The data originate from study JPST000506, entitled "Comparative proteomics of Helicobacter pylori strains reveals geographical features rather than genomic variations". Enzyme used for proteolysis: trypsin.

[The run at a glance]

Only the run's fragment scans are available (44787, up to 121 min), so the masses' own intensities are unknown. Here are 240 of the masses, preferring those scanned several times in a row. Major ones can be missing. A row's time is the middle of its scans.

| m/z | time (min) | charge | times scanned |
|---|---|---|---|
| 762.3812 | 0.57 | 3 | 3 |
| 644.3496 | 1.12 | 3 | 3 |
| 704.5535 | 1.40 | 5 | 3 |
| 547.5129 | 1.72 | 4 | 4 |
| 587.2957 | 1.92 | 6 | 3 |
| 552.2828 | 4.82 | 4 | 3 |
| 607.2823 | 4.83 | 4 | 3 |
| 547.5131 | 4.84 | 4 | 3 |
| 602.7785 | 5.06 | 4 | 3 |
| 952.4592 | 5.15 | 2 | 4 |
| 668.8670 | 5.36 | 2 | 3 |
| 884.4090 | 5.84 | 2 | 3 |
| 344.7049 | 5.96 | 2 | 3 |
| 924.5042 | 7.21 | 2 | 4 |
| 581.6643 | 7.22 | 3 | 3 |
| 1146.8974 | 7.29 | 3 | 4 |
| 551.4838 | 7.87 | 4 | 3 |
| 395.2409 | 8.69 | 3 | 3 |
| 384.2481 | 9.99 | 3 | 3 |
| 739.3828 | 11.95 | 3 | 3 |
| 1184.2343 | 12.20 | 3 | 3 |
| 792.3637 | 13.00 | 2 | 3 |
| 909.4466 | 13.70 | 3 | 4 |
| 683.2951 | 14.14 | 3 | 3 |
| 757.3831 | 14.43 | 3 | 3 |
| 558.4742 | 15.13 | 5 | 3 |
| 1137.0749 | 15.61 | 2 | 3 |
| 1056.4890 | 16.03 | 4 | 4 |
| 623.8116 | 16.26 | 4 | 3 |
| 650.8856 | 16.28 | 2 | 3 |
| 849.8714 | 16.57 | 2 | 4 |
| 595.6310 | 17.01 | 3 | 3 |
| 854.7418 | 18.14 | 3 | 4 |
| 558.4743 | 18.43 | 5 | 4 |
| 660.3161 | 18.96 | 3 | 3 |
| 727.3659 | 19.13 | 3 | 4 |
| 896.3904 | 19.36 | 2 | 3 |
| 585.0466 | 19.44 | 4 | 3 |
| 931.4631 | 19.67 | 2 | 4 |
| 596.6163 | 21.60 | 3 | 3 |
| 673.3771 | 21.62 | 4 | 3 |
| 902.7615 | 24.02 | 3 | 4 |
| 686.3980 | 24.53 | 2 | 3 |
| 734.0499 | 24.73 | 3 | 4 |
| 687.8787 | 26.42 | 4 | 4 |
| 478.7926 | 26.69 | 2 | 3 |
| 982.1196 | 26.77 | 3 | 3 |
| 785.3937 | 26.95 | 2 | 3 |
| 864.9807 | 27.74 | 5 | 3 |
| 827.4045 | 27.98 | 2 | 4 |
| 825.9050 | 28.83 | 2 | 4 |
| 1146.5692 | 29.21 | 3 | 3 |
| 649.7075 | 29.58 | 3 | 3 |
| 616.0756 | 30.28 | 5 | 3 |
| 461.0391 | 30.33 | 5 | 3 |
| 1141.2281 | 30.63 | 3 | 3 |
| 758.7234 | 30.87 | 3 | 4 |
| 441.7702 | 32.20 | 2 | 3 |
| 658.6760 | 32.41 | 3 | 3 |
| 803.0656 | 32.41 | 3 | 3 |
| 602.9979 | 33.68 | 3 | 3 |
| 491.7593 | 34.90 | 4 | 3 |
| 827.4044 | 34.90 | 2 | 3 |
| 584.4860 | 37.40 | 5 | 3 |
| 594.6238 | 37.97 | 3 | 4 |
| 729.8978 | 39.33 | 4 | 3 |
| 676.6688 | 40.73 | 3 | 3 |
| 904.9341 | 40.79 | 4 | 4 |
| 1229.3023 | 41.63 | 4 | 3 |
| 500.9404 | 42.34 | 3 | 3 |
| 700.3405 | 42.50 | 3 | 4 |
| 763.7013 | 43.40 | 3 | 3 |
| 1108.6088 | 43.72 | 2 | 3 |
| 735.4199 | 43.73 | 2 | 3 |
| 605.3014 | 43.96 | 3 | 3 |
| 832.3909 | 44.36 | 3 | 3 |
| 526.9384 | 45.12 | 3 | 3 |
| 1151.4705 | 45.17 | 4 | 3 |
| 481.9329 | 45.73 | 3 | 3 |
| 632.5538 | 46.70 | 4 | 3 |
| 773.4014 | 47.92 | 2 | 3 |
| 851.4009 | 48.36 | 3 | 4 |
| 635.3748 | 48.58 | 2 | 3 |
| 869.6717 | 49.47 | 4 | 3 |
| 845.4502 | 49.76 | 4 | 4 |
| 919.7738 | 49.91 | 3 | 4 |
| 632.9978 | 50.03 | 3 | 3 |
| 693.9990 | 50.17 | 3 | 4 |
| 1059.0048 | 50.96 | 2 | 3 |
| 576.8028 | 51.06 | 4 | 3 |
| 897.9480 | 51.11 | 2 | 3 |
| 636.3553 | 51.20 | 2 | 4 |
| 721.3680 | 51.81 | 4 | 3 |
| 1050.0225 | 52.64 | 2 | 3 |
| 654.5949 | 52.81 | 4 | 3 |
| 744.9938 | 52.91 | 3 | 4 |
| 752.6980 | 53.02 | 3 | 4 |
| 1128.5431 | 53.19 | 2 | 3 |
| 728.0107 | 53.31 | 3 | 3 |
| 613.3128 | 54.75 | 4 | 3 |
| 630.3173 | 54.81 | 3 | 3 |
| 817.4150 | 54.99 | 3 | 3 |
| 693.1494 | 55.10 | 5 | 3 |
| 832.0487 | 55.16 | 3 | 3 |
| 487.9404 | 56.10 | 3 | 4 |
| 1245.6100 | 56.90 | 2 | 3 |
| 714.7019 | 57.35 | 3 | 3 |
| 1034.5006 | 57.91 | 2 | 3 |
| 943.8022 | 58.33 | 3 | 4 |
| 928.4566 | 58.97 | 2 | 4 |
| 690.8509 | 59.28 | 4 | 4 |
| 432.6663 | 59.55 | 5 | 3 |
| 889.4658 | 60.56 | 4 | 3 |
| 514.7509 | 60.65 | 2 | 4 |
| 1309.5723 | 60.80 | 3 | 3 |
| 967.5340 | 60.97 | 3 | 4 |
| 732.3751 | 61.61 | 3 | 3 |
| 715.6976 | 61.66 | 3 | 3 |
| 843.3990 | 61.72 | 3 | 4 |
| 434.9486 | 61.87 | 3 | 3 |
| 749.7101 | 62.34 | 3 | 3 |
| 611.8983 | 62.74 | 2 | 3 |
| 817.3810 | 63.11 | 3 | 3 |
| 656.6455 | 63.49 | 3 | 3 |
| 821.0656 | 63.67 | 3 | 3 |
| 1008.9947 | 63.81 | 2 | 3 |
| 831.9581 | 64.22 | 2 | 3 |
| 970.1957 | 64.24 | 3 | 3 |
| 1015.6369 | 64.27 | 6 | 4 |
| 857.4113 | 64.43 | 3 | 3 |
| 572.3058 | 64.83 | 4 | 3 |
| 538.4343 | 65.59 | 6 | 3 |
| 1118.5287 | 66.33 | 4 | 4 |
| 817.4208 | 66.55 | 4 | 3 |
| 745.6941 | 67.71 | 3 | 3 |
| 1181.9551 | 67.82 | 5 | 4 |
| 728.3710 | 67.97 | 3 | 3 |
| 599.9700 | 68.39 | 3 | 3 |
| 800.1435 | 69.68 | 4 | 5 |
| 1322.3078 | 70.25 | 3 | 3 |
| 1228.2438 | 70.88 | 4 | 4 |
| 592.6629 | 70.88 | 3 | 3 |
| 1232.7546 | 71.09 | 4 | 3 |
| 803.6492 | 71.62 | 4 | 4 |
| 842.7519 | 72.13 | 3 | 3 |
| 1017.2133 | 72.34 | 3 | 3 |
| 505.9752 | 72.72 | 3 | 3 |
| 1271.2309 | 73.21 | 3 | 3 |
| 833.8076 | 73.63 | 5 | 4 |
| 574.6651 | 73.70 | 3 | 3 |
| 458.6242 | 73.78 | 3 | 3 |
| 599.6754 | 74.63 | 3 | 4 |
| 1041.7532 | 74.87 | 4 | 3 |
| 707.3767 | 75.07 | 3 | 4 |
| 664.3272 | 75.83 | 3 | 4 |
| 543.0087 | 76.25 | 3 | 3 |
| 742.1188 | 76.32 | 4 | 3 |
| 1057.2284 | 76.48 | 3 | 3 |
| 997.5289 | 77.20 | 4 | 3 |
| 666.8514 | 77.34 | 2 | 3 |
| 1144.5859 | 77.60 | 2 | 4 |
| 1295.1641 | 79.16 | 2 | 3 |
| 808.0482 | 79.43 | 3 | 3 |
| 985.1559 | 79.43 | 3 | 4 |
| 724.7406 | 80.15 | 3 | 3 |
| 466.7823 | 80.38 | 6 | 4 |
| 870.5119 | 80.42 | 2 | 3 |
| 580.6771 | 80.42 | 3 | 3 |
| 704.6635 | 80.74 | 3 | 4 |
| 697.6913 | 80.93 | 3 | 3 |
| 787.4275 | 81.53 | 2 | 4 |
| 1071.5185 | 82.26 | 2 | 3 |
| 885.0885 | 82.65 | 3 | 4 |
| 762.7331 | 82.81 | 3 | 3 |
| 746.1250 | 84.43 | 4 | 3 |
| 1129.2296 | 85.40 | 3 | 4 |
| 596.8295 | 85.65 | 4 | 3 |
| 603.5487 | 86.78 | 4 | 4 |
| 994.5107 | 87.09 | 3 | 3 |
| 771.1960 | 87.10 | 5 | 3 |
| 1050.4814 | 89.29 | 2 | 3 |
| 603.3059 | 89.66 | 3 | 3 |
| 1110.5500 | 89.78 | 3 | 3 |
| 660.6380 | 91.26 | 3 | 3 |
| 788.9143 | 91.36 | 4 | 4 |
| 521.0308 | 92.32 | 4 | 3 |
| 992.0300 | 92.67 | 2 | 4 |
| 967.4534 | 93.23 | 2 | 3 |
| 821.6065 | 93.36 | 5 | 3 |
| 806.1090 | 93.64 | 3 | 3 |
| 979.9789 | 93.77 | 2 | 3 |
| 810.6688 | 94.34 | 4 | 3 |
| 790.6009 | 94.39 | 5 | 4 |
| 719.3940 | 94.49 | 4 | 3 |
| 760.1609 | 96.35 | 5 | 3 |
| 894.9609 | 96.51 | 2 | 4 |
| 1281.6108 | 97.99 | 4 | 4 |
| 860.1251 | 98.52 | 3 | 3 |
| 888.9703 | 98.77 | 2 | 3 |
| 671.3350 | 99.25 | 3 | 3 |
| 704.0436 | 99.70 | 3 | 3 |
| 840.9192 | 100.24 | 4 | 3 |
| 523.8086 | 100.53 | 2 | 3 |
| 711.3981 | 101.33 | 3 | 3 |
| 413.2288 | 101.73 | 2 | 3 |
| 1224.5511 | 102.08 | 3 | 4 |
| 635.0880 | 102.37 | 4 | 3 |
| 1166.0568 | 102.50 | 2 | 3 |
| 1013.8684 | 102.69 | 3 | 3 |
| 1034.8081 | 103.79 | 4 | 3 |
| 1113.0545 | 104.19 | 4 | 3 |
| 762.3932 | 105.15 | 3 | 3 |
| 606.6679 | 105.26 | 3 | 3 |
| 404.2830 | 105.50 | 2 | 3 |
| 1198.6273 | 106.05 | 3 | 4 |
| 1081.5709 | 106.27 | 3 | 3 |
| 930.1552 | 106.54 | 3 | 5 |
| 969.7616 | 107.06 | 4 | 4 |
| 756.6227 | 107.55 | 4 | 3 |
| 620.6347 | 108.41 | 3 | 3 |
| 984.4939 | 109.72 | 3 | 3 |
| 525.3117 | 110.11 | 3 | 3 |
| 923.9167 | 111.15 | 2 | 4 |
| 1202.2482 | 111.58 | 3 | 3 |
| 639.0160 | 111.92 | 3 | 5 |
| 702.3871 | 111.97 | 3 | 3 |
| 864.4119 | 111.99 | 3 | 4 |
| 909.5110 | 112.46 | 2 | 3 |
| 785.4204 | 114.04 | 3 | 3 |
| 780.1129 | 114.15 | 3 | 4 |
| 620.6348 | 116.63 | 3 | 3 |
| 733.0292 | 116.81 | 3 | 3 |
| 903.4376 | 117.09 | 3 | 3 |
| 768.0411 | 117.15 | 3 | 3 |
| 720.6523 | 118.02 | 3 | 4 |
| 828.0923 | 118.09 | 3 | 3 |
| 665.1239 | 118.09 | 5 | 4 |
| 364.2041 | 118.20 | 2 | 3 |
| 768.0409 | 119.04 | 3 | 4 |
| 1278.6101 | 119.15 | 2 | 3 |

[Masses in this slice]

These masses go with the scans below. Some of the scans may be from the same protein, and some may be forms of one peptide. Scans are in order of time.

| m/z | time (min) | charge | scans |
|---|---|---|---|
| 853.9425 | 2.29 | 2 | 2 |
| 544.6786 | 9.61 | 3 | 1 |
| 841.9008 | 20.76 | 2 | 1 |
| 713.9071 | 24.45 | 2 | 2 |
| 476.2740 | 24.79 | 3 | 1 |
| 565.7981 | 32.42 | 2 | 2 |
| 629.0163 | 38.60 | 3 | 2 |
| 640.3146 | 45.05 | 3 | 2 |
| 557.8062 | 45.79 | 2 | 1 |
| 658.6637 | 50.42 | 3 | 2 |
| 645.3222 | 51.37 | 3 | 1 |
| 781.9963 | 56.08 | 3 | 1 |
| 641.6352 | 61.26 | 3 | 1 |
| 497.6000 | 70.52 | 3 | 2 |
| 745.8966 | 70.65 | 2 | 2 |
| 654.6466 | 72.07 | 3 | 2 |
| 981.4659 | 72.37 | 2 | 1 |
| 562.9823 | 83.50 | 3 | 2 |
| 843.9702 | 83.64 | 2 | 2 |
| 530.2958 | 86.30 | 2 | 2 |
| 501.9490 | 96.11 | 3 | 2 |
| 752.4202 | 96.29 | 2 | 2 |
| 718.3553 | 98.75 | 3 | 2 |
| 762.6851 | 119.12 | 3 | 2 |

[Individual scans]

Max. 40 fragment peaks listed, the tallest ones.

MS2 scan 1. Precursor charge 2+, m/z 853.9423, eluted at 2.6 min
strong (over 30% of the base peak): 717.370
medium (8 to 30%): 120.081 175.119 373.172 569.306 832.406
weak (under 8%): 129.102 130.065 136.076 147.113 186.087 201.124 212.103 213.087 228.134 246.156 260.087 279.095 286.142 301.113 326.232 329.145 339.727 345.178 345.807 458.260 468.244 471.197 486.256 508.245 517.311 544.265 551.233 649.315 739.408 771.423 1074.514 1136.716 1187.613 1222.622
Fragment ions: [(175.119, "y(1) +R"), (246.156, "y(2) +A"), (717.370, "y(6)"), (201.124, "b(2) +IS"), (373.172, "b(4) +GD"), (486.256, "b(5) +I"), (468.244, "b(5)-18"), (345.178, "a(4)"), (458.260, "a(5)"), (186.087, "internal NA"), (213.087, "internal DP"), (260.087, "internal SGD"), (286.142, "internal GDI"), (136.076, "Imm-Y")]
Leading candidate: ISGDILYLDPPYNAR (secure, 99%)
From: site-specific DNA-methyltransferase (adenine-specific) (hpyIM, Q9APS1)
Probable second peptide in the scan: NPDYDMTPPNAQNPSANDWTLGNADAEGTLAR, charge 4, m/z 854.89; its peaks: b(2) 212.103, y(5) 517.311, y(8) 832.406, y(11) 1074.514, y(12) 1187.613

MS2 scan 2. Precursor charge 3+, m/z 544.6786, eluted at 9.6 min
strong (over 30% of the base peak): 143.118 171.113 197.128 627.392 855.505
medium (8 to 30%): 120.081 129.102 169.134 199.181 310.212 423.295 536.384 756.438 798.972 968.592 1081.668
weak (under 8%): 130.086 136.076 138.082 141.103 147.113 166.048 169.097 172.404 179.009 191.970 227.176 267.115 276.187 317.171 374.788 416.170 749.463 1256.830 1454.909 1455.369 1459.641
Fragment ions: [(147.113, "y(1) +K"), (627.392, "y(5)"), (756.438, "y(6) +E"), (855.505, "y(7) +V"), (968.592, "y(8) +I"), (1081.668, "y(9) +L"), (171.113, "b(2) +GI"), (129.102, "y(1)-18"), (130.086, "y(1)-17"), (143.118, "a(2)"), (141.103, "internal AP-28"), (169.097, "internal AP"), (169.134, "internal PV-28"), (197.128, "internal PV"), (199.181, "internal IL-28"), (227.176, "internal IL"), (310.212, "internal PVI"), (423.295, "internal PVIL"), (536.384, "internal PVILI")]
Leading candidate: GIAPVILIVEPNLRK (secure, 99%)
From: Flagellar biosynthesis protein FlhA (flhA, O06758)

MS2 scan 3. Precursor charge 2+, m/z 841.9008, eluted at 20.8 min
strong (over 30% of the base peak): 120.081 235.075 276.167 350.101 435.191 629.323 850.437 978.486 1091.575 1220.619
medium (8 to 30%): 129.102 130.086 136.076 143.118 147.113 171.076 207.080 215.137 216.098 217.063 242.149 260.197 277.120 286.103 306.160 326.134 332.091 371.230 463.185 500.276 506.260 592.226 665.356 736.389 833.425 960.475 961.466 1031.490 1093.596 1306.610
Fragment ions: [(147.113, "y(1) +K"), (260.197, "y(2) +L"), (665.356, "y(5) +FEE"), (736.389, "y(6) +A"), (850.437, "y(7) +N"), (978.486, "y(8) +Q"), (1091.575, "y(9) +L"), (1220.619, "y(10) +E"), (235.075, "b(2) +M(ox)S"), (350.101, "b(3) +D"), (463.185, "b(4) +L"), (592.226, "b(5) +E"), (129.102, "y(1)-18"), (130.086, "y(1)-17"), (371.230, "y(3)-18"), (500.276, "y(4)-18"), (960.475, "y(8)-18"), (961.466, "y(8)-17"), (171.076, "b(2)-64"), (217.063, "b(2)-18"), (286.103, "b(3)-64"), (332.091, "b(3)-18"), (207.080, "a(2)"), (435.191, "a(4)"), (242.149, "internal LQ"), (277.120, "internal FE"), (120.081, "Imm-F")]
Leading candidate: M(ox)SDLELQNAFEELK (secure, 99%)
From: a variant or close relative of Protein translocase subunit SecA (secA, O25475)

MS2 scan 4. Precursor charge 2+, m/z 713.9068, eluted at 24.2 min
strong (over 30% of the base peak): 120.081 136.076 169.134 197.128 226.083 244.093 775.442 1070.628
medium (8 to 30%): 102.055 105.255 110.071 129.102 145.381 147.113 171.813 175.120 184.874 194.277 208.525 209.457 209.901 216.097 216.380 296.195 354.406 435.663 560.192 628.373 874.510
Fragment ions: [(175.120, "y(1) +R"), (628.373, "y(6)"), (775.442, "y(7) +F"), (874.510, "y(8) +V"), (1070.628, "y(10) +PV"), (244.093, "b(2) +EN"), (226.083, "b(2)-18"), (102.055, "a(1)"), (216.097, "a(2)"), (169.134, "internal PV-28"), (197.128, "internal PV"), (296.195, "internal PVV"), (120.081, "Imm-F")]
Leading candidate: ENLPVVFGPVLSR (secure, 99%)
From: Radical SAM domain-containing protein (NCTC13094_00544, A0A377RMW1)

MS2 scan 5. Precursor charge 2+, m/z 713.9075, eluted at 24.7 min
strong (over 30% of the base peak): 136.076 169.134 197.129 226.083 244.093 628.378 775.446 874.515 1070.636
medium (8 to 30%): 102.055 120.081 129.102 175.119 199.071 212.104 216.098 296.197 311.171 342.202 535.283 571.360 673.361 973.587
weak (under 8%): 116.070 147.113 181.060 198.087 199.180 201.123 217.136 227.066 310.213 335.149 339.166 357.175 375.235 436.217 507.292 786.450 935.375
The same precursor as scan 4. Recurring here: that scan's b(2), y(1), y(6), y(7), y(8) and y(10).
Fragment ions: [(175.119, "y(1) +R"), (375.235, "y(3) +LS"), (571.360, "y(5) +PV"), (628.378, "y(6) +G"), (775.446, "y(7) +F"), (874.515, "y(8) +V"), (973.587, "y(9) +V"), (1070.636, "y(10) +P"), (244.093, "b(2) +EN"), (357.175, "b(3) +L"), (226.083, "b(2)-18"), (227.066, "b(2)-17"), (339.166, "b(3)-18"), (436.217, "b(4)-18"), (535.283, "b(5)-18"), (102.055, "a(1)"), (216.098, "a(2)"), (169.134, "internal PV-28"), (197.129, "internal PV"), (201.123, "internal LS"), (296.197, "internal PVV"), (310.213, "internal LPV"), (120.081, "Imm-F")]
Leading candidate: ENLPVVFGPVLSR (secure, 99%)
From: Radical SAM domain-containing protein (NCTC13094_00544, A0A377RMW1)

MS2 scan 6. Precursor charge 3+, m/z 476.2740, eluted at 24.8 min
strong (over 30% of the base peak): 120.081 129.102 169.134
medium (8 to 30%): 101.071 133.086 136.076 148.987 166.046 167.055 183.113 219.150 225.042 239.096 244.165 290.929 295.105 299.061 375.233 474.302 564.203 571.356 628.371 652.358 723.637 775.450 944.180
Same neutral mass as scan 5, in a different charge state and at about the same time. Recurring here: scan 5's y(3), y(5), y(6) and y(7).
Fragment ions: [(375.233, "y(3) +LSR"), (474.302, "y(4) +V"), (571.356, "y(5) +P"), (628.371, "y(6) +G"), (775.450, "y(7) +F"), (652.358, "b(6)"), (120.081, "Imm-F")]
Leading candidate: ENLPVVFGPVLSR (probable, 90%)
From: Radical SAM domain-containing protein (NCTC13094_00544, A0A377RMW1)

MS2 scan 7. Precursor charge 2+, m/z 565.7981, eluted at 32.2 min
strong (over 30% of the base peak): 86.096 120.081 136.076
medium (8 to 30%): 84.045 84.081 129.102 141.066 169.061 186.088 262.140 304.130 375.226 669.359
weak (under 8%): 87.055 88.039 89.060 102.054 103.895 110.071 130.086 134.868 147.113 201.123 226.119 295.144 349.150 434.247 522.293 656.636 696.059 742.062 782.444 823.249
Fragment ions: [(147.113, "y(1) +K"), (262.140, "y(2) +D"), (375.226, "y(3) +I"), (522.293, "y(4) +F"), (669.359, "y(5) +F"), (782.444, "y(6) +L"), (186.088, "b(2) +AN"), (349.150, "b(3) +Y"), (129.102, "y(1)-18"), (130.086, "y(1)-17"), (169.061, "b(2)-17"), (295.144, "internal FF"), (84.081, "Imm-K-17"), (86.096, "Imm-L/I"), (87.055, "Imm-N"), (88.039, "Imm-D"), (120.081, "Imm-F"), (136.076, "Imm-Y")]
Leading candidate: ANYLFFIDK (secure, 99%)
From: Protein translocase subunit SecA (secA, O25475)

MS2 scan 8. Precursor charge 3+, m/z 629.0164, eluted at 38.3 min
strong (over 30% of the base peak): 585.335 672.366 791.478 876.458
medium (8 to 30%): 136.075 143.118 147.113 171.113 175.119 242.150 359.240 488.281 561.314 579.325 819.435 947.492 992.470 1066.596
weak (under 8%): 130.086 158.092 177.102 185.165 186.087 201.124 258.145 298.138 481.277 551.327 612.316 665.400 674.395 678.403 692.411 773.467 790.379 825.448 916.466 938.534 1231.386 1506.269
Fragment ions: [(175.119, "y(1) +R"), (359.240, "y(3) +AL"), (488.281, "y(4) +E"), (585.335, "y(5) +P"), (672.366, "y(6) +S"), (819.435, "y(7) +F"), (876.458, "y(8) +G"), (947.492, "y(9) +A"), (171.113, "b(2) +IG"), (242.150, "b(3) +A"), (579.325, "b(6) +IHS"), (692.411, "b(7) +I"), (791.478, "b(8) +V"), (1066.596, "b(11) +FAG"), (158.092, "y(1)-17"), (561.314, "b(6)-18"), (674.395, "b(7)-18"), (773.467, "b(8)-18"), (143.118, "a(2)"), (551.327, "a(6)"), (201.124, "internal SI"), (298.138, "internal PEA")]
Leading candidate: IGAIHSIVFAGFSPEALR (secure, 99%)
From: Acetyl-coenzyme A synthetase (acsA, O25686)

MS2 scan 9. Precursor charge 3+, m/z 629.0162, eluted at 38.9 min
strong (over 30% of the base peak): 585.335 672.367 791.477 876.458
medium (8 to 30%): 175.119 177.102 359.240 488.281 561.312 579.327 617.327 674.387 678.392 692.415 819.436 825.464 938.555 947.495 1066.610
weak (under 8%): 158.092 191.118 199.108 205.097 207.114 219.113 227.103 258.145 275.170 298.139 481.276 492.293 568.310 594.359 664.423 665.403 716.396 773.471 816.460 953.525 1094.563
The same precursor as scan 8. Recurring here: that scan's y(1), y(3), y(4), y(5), y(6), y(7), y(8) and y(9).
Fragment ions: [(175.119, "y(1) +R"), (359.240, "y(3) +AL"), (488.281, "y(4) +E"), (585.335, "y(5) +P"), (672.367, "y(6) +S"), (819.436, "y(7) +F"), (876.458, "y(8) +G"), (947.495, "y(9) +A"), (1094.563, "y(10) +F"), (492.293, "b(5)"), (579.327, "b(6) +S"), (692.415, "b(7) +I"), (791.477, "b(8) +V"), (1066.610, "b(11) +FAG"), (158.092, "y(1)-17"), (568.310, "y(5)-17"), (561.312, "b(6)-18"), (773.471, "b(8)-18"), (664.423, "a(7)"), (177.102, "internal GF-28"), (191.118, "internal FA-28"), (199.108, "internal PE-28"), (205.097, "internal GF"), (219.113, "internal FA"), (227.103, "internal PE"), (298.139, "internal PEA")]
Leading candidate: IGAIHSIVFAGFSPEALR (secure, 99%)
From: Acetyl-coenzyme A synthetase (acsA, O25686)

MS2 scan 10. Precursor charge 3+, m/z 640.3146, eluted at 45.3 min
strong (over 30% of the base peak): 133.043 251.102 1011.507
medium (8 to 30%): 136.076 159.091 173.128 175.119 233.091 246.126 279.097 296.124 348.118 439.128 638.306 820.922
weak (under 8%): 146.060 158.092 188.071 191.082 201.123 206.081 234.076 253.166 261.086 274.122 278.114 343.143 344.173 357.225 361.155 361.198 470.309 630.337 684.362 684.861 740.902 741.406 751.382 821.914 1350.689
Fragment ions: [(175.119, "y(1) +R"), (361.198, "y(2) +W"), (638.306, "y(4) +YN"), (751.382, "y(5) +I"), (1011.507, "y(7) +PY"), (684.362, "y(10)^2 +SLR"), (740.902, "y(11)^2 +I"), (820.922, "y(12)^2 +C(cam)"), (279.097, "b(2) +DY"), (439.128, "b(3) +C(cam)"), (158.092, "y(1)-17"), (344.173, "y(2)-17"), (1350.689, "y(10)-17"), (261.086, "b(2)-18"), (251.102, "a(2)"), (173.128, "internal IS-28"), (201.123, "internal IS"), (246.126, "internal C(cam)I-28"), (274.122, "internal C(cam)I"), (278.114, "internal YN"), (343.143, "internal C(cam)IS-18"), (357.225, "internal SLR"), (361.155, "internal C(cam)IS"), (470.309, "internal ISLR"), (133.043, "Imm-C(cam)"), (136.076, "Imm-Y"), (159.091, "Imm-W"), (684.861, "y(10)^2 isotope"), (741.406, "y(11)^2 isotope")]
Leading candidate: DYC(cam)ISLRPYIYNWR (secure, 99%)
From: Tat pathway signal sequence domain protein (B0X56_00960, A0ABD6QYS4)

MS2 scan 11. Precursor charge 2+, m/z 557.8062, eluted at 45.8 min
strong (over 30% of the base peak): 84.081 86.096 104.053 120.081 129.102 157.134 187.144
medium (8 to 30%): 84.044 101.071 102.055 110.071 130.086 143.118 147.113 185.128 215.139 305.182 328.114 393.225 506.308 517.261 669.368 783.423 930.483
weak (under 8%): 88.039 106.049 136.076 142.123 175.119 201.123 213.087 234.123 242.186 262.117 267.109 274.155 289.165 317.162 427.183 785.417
Fragment ions: [(175.119, "y(1) +R"), (393.225, "y(3) +FA"), (506.308, "y(4) +L"), (669.368, "y(5) +Y"), (930.483, "y(7) +FN"), (185.128, "b(2) +AI"), (157.134, "a(2)"), (86.096, "Imm-L/I"), (120.081, "Imm-F"), (136.076, "Imm-Y")]
Leading candidate: AIFNYLFAR (probable, 95%)
From: Glutamate--tRNA ligase 1 (gltX1, P96551)

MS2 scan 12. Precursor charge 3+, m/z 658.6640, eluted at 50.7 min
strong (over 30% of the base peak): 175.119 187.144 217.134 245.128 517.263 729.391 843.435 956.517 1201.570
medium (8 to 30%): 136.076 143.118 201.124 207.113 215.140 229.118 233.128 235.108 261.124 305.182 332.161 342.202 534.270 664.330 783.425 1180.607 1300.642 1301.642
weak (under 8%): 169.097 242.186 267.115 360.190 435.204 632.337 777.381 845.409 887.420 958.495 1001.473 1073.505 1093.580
Fragment ions: [(175.119, "y(1) +R"), (632.337, "y(5)"), (729.391, "y(6) +P"), (843.435, "y(7) +N"), (956.517, "y(8) +L"), (1093.580, "y(9) +H"), (1180.607, "y(10) +S"), (245.128, "b(2) +PF"), (332.161, "b(3) +S"), (777.381, "b(14)-18^2"), (217.134, "a(2)"), (201.124, "internal LS"), (207.113, "internal FS-28"), (229.118, "internal DL"), (235.108, "internal FS")]
Leading candidate: PFSFSDLSHLNPTQLDR (probable, 95%)
From: Glutamate--tRNA ligase 1 (gltX1, P96551)

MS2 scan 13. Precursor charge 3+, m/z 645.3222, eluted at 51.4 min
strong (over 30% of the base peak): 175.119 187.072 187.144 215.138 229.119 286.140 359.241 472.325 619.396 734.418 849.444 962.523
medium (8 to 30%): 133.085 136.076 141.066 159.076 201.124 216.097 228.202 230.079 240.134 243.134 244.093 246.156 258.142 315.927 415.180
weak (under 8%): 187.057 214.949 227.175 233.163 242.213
Fragment ions: [(175.119, "y(1) +R"), (246.156, "y(2) +A"), (359.241, "y(3) +I"), (472.325, "y(4) +I"), (619.396, "y(5) +F"), (734.418, "y(6) +D"), (849.444, "y(7) +D"), (962.523, "y(8) +L"), (187.072, "b(2) +GE"), (286.140, "b(3) +V"), (415.180, "b(4) +E"), (159.076, "a(2)"), (258.142, "a(3)"), (201.124, "internal EV-28"), (215.138, "internal EL-28"), (216.097, "internal NT"), (227.175, "internal II"), (229.119, "internal EV"), (243.134, "internal EL"), (244.093, "internal NE")]
Leading candidate: GEVEVNTNELDDFIIAR (secure, 99%)
From: a variant or close relative of Glutamate--tRNA ligase 1 (gltX1, P96551)

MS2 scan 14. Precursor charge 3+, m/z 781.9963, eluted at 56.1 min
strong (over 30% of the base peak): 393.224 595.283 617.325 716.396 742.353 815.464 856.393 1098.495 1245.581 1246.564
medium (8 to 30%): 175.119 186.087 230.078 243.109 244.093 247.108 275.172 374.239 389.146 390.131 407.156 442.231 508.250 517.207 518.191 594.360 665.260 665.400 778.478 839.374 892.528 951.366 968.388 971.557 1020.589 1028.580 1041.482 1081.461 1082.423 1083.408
Fragment ions: [(175.119, "y(1) +R"), (393.224, "y(3) +FA"), (508.250, "y(4) +D"), (595.283, "y(5) +S"), (742.353, "y(6) +F"), (856.393, "y(7) +N"), (1041.482, "y(9) +GQ"), (1098.495, "y(10) +G"), (407.156, "b(3) +QYD"), (839.374, "y(7)-17"), (1081.461, "y(10)-17"), (389.146, "b(3)-18"), (390.131, "b(3)-17"), (517.207, "b(4)-18"), (518.191, "b(4)-17"), (665.260, "b(5)-17"), (186.087, "internal GQ"), (230.078, "internal DN"), (243.109, "internal QN"), (244.093, "internal DQ")]
Leading candidate: QYDQFGDNMFGGQNFSDFAR (secure, 99%)
From: DnaJ family protein (CV728_05235, A0A518YFS6)

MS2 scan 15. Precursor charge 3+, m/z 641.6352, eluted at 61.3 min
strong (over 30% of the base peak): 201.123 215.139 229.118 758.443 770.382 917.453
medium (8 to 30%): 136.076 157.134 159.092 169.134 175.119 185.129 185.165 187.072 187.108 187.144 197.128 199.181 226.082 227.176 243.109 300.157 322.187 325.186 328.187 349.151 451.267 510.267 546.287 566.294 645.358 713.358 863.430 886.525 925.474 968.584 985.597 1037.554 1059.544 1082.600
Fragment ions: [(175.119, "y(1) +R"), (451.267, "y(3) +YL"), (566.294, "y(4) +D"), (713.358, "y(5) +F"), (770.382, "y(6) +G"), (917.453, "y(7) +F"), (229.118, "b(2) +DI"), (328.187, "b(3) +V"), (201.123, "a(2)"), (136.076, "Imm-Y")]
Leading candidate: DIVYGTNNEFGFDYLR (secure, 99%)
From: Protein translocase subunit SecA (secA, O25475)

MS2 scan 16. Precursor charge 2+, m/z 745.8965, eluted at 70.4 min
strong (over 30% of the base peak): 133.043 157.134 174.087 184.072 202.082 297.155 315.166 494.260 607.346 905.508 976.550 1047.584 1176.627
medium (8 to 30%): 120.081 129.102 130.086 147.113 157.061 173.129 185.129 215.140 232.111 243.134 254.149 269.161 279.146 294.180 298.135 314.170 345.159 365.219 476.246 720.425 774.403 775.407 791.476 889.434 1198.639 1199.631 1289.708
Fragment ions: [(147.113, "y(1) +K"), (294.180, "y(2) +F"), (365.219, "y(3) +A"), (494.260, "y(4) +E"), (607.346, "y(5) +I"), (720.425, "y(6) +I"), (905.508, "y(8) +NA"), (976.550, "y(9) +A"), (1047.584, "y(10) +A"), (1176.627, "y(11) +E"), (1289.708, "y(12) +I"), (202.082, "b(2) +NS"), (315.166, "b(3) +I"), (129.102, "y(1)-18"), (130.086, "y(1)-17"), (476.246, "y(4)-18"), (184.072, "b(2)-18"), (297.155, "b(3)-18"), (174.087, "a(2)"), (157.134, "internal AI-28"), (185.129, "internal AI"), (215.140, "internal IE-28"), (243.134, "internal IE"), (314.170, "internal IEA"), (120.081, "Imm-F")]
Leading candidate: NSIEAANAIIEAFK (secure, 99%)
From: Glutamate--tRNA ligase 1 (gltX1, P96551)

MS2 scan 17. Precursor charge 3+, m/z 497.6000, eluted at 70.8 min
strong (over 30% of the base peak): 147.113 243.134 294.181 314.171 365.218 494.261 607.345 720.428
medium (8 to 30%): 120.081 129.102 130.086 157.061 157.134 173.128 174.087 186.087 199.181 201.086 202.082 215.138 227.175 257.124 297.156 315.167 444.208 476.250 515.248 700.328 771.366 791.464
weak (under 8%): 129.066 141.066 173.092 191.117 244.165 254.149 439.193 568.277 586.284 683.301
Same neutral mass as scan 16, in a different charge state and at about the same time. Shared peaks include scan 16's b(2), b(3), y(1), y(2), y(3), y(4), y(5) and y(6).
Fragment ions: [(147.113, "y(1) +K"), (294.181, "y(2) +F"), (365.218, "y(3) +A"), (494.261, "y(4) +E"), (607.345, "y(5) +I"), (720.428, "y(6) +I"), (791.464, "y(7) +A"), (202.082, "b(2) +NS"), (315.167, "b(3) +I"), (444.208, "b(4) +E"), (515.248, "b(5) +A"), (586.284, "b(6) +A"), (700.328, "b(7) +N"), (771.366, "b(8) +A"), (129.102, "y(1)-18"), (130.086, "y(1)-17"), (476.250, "y(4)-18"), (297.156, "b(3)-18"), (568.277, "b(6)-18"), (683.301, "b(7)-17"), (174.087, "a(2)"), (173.092, "internal EA-28"), (186.087, "internal AN"), (199.181, "internal II-28"), (201.086, "internal EA"), (215.138, "internal IE-28"), (227.175, "internal II"), (243.134, "internal IE"), (257.124, "internal AAN"), (314.171, "internal IEA"), (120.081, "Imm-F")]
Leading candidate: NSIEAANAIIEAFK (secure, 99%)
From: Glutamate--tRNA ligase 1 (gltX1, P96551)

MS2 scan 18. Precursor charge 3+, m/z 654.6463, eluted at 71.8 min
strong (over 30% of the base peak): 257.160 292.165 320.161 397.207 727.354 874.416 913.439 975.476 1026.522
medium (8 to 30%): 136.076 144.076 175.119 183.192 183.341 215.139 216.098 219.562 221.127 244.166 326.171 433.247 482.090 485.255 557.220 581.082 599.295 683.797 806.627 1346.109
Fragment ions: [(175.119, "y(1) +R"), (485.255, "y(3) +YF"), (599.295, "y(4) +N"), (727.354, "y(5) +Q"), (874.416, "y(6) +F"), (975.476, "y(7) +T"), (557.220, "b(5)-18"), (136.076, "Imm-Y")]
Leading candidate: EESQTLADITFQNYFR (probable, 90%)
From: Protein translocase subunit SecA (secA, O25475)

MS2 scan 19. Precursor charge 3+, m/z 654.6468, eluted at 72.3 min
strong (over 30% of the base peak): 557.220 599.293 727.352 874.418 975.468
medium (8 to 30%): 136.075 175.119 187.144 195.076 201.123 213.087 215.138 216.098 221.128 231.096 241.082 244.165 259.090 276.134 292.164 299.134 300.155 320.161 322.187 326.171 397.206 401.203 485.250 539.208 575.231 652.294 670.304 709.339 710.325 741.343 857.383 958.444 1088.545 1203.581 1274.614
The same precursor as scan 18. Shared peaks include that scan's y(1), y(3), y(4), y(5), y(6) and y(7).
Fragment ions: [(175.119, "y(1) +R"), (322.187, "y(2) +F"), (485.250, "y(3) +Y"), (599.293, "y(4) +N"), (727.352, "y(5) +Q"), (874.418, "y(6) +F"), (975.468, "y(7) +T"), (1203.581, "y(9) +DI"), (1274.614, "y(10) +A"), (259.090, "b(2) +EE"), (575.231, "b(5) +SQT"), (710.325, "y(5)-17"), (958.444, "y(7)-17"), (241.082, "b(2)-18"), (557.220, "b(5)-18"), (670.304, "b(6)-18"), (741.343, "b(7)-18"), (231.096, "a(2)"), (187.144, "internal TL-28"), (215.138, "internal TL"), (216.098, "internal SQ"), (276.134, "internal FQ"), (300.155, "internal LAD"), (401.203, "internal TLAD"), (136.075, "Imm-Y")]
Leading candidate: EESQTLADITFQNYFR (secure, 99%)
From: Protein translocase subunit SecA (secA, O25475)

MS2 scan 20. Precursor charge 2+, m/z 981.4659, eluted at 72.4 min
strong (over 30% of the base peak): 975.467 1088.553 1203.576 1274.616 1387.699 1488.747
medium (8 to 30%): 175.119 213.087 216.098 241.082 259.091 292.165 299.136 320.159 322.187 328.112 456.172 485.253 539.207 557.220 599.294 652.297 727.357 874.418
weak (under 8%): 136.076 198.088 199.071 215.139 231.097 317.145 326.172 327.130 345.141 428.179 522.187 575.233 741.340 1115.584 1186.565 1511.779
The same neutral mass as scan 18, in a different charge state. The peaks in common include that scan's y(1), y(3), y(4), y(5), y(6) and y(7).
Fragment ions: [(175.119, "y(1) +R"), (322.187, "y(2) +F"), (485.253, "y(3) +Y"), (599.294, "y(4) +N"), (727.357, "y(5) +Q"), (874.418, "y(6) +F"), (975.467, "y(7) +T"), (1203.576, "y(9) +DI"), (1274.616, "y(10) +A"), (1387.699, "y(11) +L"), (1488.747, "y(12) +T"), (259.091, "b(2) +EE"), (575.233, "b(5) +SQT"), (1186.565, "y(9)-17"), (241.082, "b(2)-18"), (328.112, "b(3)-18"), (456.172, "b(4)-18"), (557.220, "b(5)-18"), (741.340, "b(7)-18"), (231.097, "a(2)"), (198.088, "internal SQ-18"), (215.139, "internal TL"), (216.098, "internal SQ"), (299.136, "internal SQT-18"), (317.145, "internal SQT"), (327.130, "internal ESQ-18"), (345.141, "internal ESQ"), (136.076, "Imm-Y")]
Leading candidate: EESQTLADITFQNYFR (secure, 99%)
From: Protein translocase subunit SecA (secA, O25475)

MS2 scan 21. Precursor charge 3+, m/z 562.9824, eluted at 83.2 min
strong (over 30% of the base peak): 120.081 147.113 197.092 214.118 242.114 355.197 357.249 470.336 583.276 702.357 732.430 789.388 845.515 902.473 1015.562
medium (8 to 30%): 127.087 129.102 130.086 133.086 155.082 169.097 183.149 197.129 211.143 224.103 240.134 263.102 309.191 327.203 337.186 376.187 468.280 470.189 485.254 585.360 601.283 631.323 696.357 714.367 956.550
Fragment ions: [(147.113, "y(1) +K"), (357.249, "y(3) +PL"), (470.336, "y(4) +L"), (585.360, "y(5) +D"), (732.430, "y(6) +F"), (845.515, "y(7) +I"), (601.283, "b(5)"), (714.367, "b(6) +I"), (129.102, "y(1)-18"), (130.086, "y(1)-17"), (956.550, "y(8)-17"), (240.134, "b(2)-18"), (470.189, "b(4)-18"), (583.276, "b(5)-18"), (696.357, "b(6)-18"), (183.149, "internal LP-28"), (211.143, "internal LP"), (263.102, "internal FD"), (376.187, "internal IFD"), (120.081, "Imm-F")]
Leading candidate: EKDDIIQIFDLPLK (secure, 99%)
From: DnaJ family protein (CV728_05235, A0A518YFS6)

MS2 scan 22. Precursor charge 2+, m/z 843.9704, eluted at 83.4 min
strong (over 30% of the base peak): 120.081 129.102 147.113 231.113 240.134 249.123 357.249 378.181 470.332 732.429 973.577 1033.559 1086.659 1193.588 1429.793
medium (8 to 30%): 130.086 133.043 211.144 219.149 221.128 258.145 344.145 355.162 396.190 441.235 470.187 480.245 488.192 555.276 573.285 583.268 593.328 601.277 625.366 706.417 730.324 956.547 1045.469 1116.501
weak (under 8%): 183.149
Same neutral mass as scan 21, at another charge and at about the same time. Recurring here: scan 21's b(5), y(1), y(3), y(4) and y(6).
Fragment ions: [(147.113, "y(1) +K"), (357.249, "y(3) +PL"), (470.332, "y(4) +L"), (732.429, "y(6) +FD"), (973.577, "y(8) +QI"), (1086.659, "y(9) +I"), (1429.793, "y(12) +DDI"), (258.145, "b(2) +EK"), (488.192, "b(4) +DD"), (601.277, "b(5) +I"), (129.102, "y(1)-18"), (130.086, "y(1)-17"), (956.547, "y(8)-17"), (240.134, "b(2)-18"), (355.162, "b(3)-18"), (470.187, "b(4)-18"), (583.268, "b(5)-18"), (573.285, "a(5)"), (183.149, "internal LP-28"), (211.144, "internal LP"), (344.145, "internal DDI"), (120.081, "Imm-F")]
Leading candidate: EKDDIIQIFDLPLK (secure, 99%)
From: DnaJ family protein (CV728_05235, A0A518YFS6)

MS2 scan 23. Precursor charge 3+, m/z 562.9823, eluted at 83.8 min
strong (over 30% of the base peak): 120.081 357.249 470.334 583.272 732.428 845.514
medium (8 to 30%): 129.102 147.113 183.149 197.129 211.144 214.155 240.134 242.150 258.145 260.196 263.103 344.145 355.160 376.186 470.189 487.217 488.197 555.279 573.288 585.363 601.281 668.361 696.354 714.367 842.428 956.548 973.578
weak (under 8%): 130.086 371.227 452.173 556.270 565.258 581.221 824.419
The same precursor as scan 21. Shared peaks include that scan's b(5), b(6), y(1), y(3), y(4), y(5), y(6) and y(7).
Fragment ions: [(147.113, "y(1) +K"), (260.196, "y(2) +L"), (357.249, "y(3) +P"), (470.334, "y(4) +L"), (585.363, "y(5) +D"), (732.428, "y(6) +F"), (845.514, "y(7) +I"), (973.578, "y(8) +Q"), (258.145, "b(2) +EK"), (488.197, "b(4) +DD"), (601.281, "b(5) +I"), (714.367, "b(6) +I"), (842.428, "b(7) +Q"), (129.102, "y(1)-18"), (130.086, "y(1)-17"), (956.548, "y(8)-17"), (240.134, "b(2)-18"), (355.160, "b(3)-18"), (470.189, "b(4)-18"), (583.272, "b(5)-18"), (696.354, "b(6)-18"), (824.419, "b(7)-18"), (573.288, "a(5)"), (183.149, "internal LP-28"), (211.144, "internal LP"), (214.155, "internal IQ-28"), (242.150, "internal IQ"), (263.103, "internal FD"), (344.145, "internal DDI"), (376.186, "internal IFD"), (120.081, "Imm-F")]
Leading candidate: EKDDIIQIFDLPLK (secure, 99%)
From: DnaJ family protein (CV728_05235, A0A518YFS6)

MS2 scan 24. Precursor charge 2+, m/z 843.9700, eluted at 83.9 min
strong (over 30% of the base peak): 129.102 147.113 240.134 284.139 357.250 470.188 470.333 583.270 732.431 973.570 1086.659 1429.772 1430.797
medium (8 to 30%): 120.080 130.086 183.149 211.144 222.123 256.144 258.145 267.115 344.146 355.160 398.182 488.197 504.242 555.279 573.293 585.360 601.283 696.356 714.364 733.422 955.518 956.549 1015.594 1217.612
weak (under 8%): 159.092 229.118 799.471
Same neutral mass as scan 21, in a different charge state. Shared peaks include that scan's b(5), b(6), y(1), y(3), y(4), y(5) and y(6).
Fragment ions: [(147.113, "y(1) +K"), (357.250, "y(3) +PL"), (470.333, "y(4) +L"), (585.360, "y(5) +D"), (732.431, "y(6) +F"), (973.570, "y(8) +QI"), (1086.659, "y(9) +I"), (258.145, "b(2) +EK"), (488.197, "b(4) +DD"), (601.283, "b(5) +I"), (714.364, "b(6) +I"), (955.518, "b(8) +QI"), (1217.612, "b(10) +FD"), (129.102, "y(1)-18"), (130.086, "y(1)-17"), (956.549, "y(8)-17"), (240.134, "b(2)-18"), (355.160, "b(3)-18"), (470.188, "b(4)-18"), (583.270, "b(5)-18"), (696.356, "b(6)-18"), (573.293, "a(5)"), (183.149, "internal LP-28"), (211.144, "internal LP"), (229.118, "internal DI"), (344.146, "internal DDI"), (504.242, "internal QIFD"), (120.080, "Imm-F"), (733.422, "y(6) isotope")]
Leading candidate: EKDDIIQIFDLPLK (secure, 99%)
From: DnaJ family protein (CV728_05235, A0A518YFS6)

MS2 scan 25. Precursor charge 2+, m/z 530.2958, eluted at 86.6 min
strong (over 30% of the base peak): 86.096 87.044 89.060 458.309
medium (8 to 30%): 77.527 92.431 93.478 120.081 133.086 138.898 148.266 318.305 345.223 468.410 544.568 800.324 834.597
Fragment ions: [(345.223, "y(3) +LGR"), (458.309, "y(4) +I"), (86.096, "Imm-L/I"), (120.081, "Imm-F")]
Leading candidate: (pyro)-QFETLILGR (probable, 90%)
From: Glutamyl-tRNA reductase (hemA, A0A7K1NYX9)

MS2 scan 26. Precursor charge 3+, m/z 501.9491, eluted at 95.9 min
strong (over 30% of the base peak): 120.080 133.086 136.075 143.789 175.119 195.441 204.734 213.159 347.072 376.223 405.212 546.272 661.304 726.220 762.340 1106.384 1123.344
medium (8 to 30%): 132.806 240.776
Fragment ions: [(175.119, "y(1) +R"), (546.272, "y(4) +NAW"), (661.304, "y(5) +D"), (213.159, "b(2) +IV"), (376.223, "b(3) +Y"), (405.212, "internal YLQ"), (136.075, "Imm-Y")]
Leading candidate: IVYLQILDNAWR (probable, 90%)
From: Protein translocase subunit SecA (secA, O25475)

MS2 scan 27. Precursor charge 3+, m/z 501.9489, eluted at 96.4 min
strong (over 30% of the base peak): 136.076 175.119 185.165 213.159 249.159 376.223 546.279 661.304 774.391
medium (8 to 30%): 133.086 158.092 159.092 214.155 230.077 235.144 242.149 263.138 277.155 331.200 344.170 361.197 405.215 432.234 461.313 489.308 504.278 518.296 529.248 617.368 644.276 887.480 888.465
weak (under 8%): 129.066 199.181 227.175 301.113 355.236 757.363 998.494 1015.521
Same precursor as scan 26. The peaks in common include scan 26's b(2), b(3), y(1), y(4) and y(5).
Fragment ions: [(175.119, "y(1) +R"), (361.197, "y(2) +W"), (432.234, "y(3) +A"), (546.279, "y(4) +N"), (661.304, "y(5) +D"), (774.391, "y(6) +L"), (887.480, "y(7) +I"), (1015.521, "y(8) +Q"), (213.159, "b(2) +IV"), (376.223, "b(3) +Y"), (489.308, "b(4) +L"), (617.368, "b(5) +Q"), (158.092, "y(1)-17"), (344.170, "y(2)-17"), (529.248, "y(4)-17"), (644.276, "y(5)-17"), (757.363, "y(6)-17"), (998.494, "y(8)-17"), (185.165, "a(2)"), (461.313, "a(4)"), (199.181, "internal IL-28"), (214.155, "internal LQ-28"), (227.175, "internal IL"), (230.077, "internal DN"), (235.144, "internal VY-28"), (242.149, "internal LQ"), (249.159, "internal YL-28"), (263.138, "internal VY"), (277.155, "internal YL"), (301.113, "internal DNA"), (355.236, "internal LQI"), (405.215, "internal YLQ"), (504.278, "internal VYLQ"), (518.296, "internal YLQI"), (136.076, "Imm-Y"), (159.092, "Imm-W")]
Leading candidate: IVYLQILDNAWR (secure, 99%)
From: Protein translocase subunit SecA (secA, O25475)

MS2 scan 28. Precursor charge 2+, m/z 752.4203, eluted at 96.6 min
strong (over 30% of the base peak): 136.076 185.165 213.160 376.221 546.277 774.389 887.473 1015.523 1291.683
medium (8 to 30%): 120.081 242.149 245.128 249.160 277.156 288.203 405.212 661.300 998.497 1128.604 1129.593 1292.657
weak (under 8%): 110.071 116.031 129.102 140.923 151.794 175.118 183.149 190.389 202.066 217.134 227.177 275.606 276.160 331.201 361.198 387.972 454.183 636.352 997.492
Same neutral mass as scan 26, in a different charge state. Shared peaks include scan 26's b(2), b(3), y(1), y(4) and y(5).
Fragment ions: [(175.118, "y(1) +R"), (361.198, "y(2) +W"), (546.277, "y(4) +NA"), (661.300, "y(5) +D"), (774.389, "y(6) +L"), (887.473, "y(7) +I"), (1015.523, "y(8) +Q"), (1128.604, "y(9) +L"), (1291.683, "y(10) +Y"), (213.160, "b(2) +IV"), (376.221, "b(3) +Y"), (998.497, "y(8)-17"), (185.165, "a(2)"), (227.177, "internal IL"), (242.149, "internal LQ"), (249.160, "internal YL-28"), (277.156, "internal YL"), (405.212, "internal YLQ"), (136.076, "Imm-Y"), (1129.593, "y(9) isotope")]
Leading candidate: IVYLQILDNAWR (secure, 99%)
From: Protein translocase subunit SecA (secA, O25475)

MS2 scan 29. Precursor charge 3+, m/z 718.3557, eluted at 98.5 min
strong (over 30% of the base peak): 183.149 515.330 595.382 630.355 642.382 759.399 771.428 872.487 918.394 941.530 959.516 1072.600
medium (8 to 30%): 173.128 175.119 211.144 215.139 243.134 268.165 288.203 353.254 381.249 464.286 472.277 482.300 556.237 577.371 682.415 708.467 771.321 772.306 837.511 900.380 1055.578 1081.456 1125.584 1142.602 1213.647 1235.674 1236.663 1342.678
Fragment ions: [(175.119, "y(1) +R"), (288.203, "y(2) +L"), (515.330, "y(4) +NL"), (630.355, "y(5) +D"), (759.399, "y(6) +E"), (872.487, "y(7) +L"), (959.516, "y(8) +S"), (1072.600, "y(9) +L"), (1235.674, "y(10) +Y"), (556.237, "b(6)"), (771.321, "b(8) +SQ"), (918.394, "b(9) +F"), (1081.456, "b(10) +Y"), (1055.578, "y(9)-17"), (900.380, "b(9)-18"), (215.139, "internal LE-28"), (243.134, "internal LE"), (1236.663, "y(10) isotope")]
Leading candidate: QGDPGTSQFYLSLEDNLLR (secure, 99%)
From: Protein translocase subunit SecA (secA, O25475)

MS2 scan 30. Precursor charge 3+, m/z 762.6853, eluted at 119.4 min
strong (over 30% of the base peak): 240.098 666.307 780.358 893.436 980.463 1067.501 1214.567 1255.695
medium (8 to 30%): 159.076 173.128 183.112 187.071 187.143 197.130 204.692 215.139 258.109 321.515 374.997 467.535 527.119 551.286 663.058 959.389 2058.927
Fragment ions: [(551.286, "y(4)"), (666.307, "y(5) +D"), (780.358, "y(6) +N"), (893.436, "y(7) +L"), (980.463, "y(8) +S"), (1067.501, "y(9) +S"), (1214.567, "y(10) +F"), (258.109, "b(2) +EQ"), (959.389, "b(8)"), (240.098, "b(2)-18")]
Leading candidate: EQEESLENIFSSLNDFQEK (secure, 99%)
From: TonB C-terminal domain-containing protein (EC574_07625, A0A438ZE24)

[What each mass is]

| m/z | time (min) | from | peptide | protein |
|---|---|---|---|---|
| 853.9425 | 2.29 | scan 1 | ISGDILYLDPPYNAR | hpyIM |
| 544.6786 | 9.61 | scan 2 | GIAPVILIVEPNLRK | flhA |
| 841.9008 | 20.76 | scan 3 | M(ox)SDLELQNAFEELK | a variant or close relative of secA |
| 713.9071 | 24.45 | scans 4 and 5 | ENLPVVFGPVLSR | Radical SAM domain-containing protein (A0A377RMW1) |
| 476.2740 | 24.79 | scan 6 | ENLPVVFGPVLSR | Radical SAM domain-containing protein (A0A377RMW1) |
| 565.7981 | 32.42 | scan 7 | ANYLFFIDK | secA |
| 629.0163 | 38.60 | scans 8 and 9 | IGAIHSIVFAGFSPEALR | acsA |
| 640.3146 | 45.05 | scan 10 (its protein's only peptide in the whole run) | DYC(cam)ISLRPYIYNWR | Tat pathway signal sequence domain protein (A0ABD6QYS4) (rests on one peptide) |
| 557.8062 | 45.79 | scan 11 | AIFNYLFAR | gltX1 |
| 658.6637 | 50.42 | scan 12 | PFSFSDLSHLNPTQLDR | gltX1 |
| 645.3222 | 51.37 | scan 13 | GEVEVNTNELDDFIIAR | a variant or close relative of gltX1 |
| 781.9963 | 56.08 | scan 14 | QYDQFGDNMFGGQNFSDFAR | DnaJ family protein (A0A518YFS6) |
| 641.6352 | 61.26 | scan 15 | DIVYGTNNEFGFDYLR | secA |
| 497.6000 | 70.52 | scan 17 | NSIEAANAIIEAFK | gltX1 |
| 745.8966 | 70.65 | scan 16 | NSIEAANAIIEAFK | gltX1 |
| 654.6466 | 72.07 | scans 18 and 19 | EESQTLADITFQNYFR | secA |
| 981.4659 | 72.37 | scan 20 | EESQTLADITFQNYFR | secA |
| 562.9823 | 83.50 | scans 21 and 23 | EKDDIIQIFDLPLK | DnaJ family protein (A0A518YFS6) |
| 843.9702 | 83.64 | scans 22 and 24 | EKDDIIQIFDLPLK | DnaJ family protein (A0A518YFS6) |
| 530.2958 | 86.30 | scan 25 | (pyro)-QFETLILGR | hemA |
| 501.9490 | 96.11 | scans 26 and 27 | IVYLQILDNAWR | secA |
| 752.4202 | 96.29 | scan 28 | IVYLQILDNAWR | secA |
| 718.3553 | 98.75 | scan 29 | QGDPGTSQFYLSLEDNLLR | secA |
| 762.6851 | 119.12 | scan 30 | EQEESLENIFSSLNDFQEK | TonB C-terminal domain-containing protein (A0A438ZE24) |

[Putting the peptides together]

- Scans 3, 7, 15, 18, 19, 20, 26, 27, 28 and 29: 6 peptides of Protein translocase subunit SecA (secA, O25475) or of its close relatives.
- Scans 11, 12, 13, 16 and 17: 4 peptides of Glutamate--tRNA ligase 1 (gltX1, P96551) or of its close relatives.
- Scans 14, 21, 22, 23 and 24: 2 peptides of DnaJ family protein (CV728_05235, A0A518YFS6). These scans cover residues 63-82 and 204-217 of its 292 residues.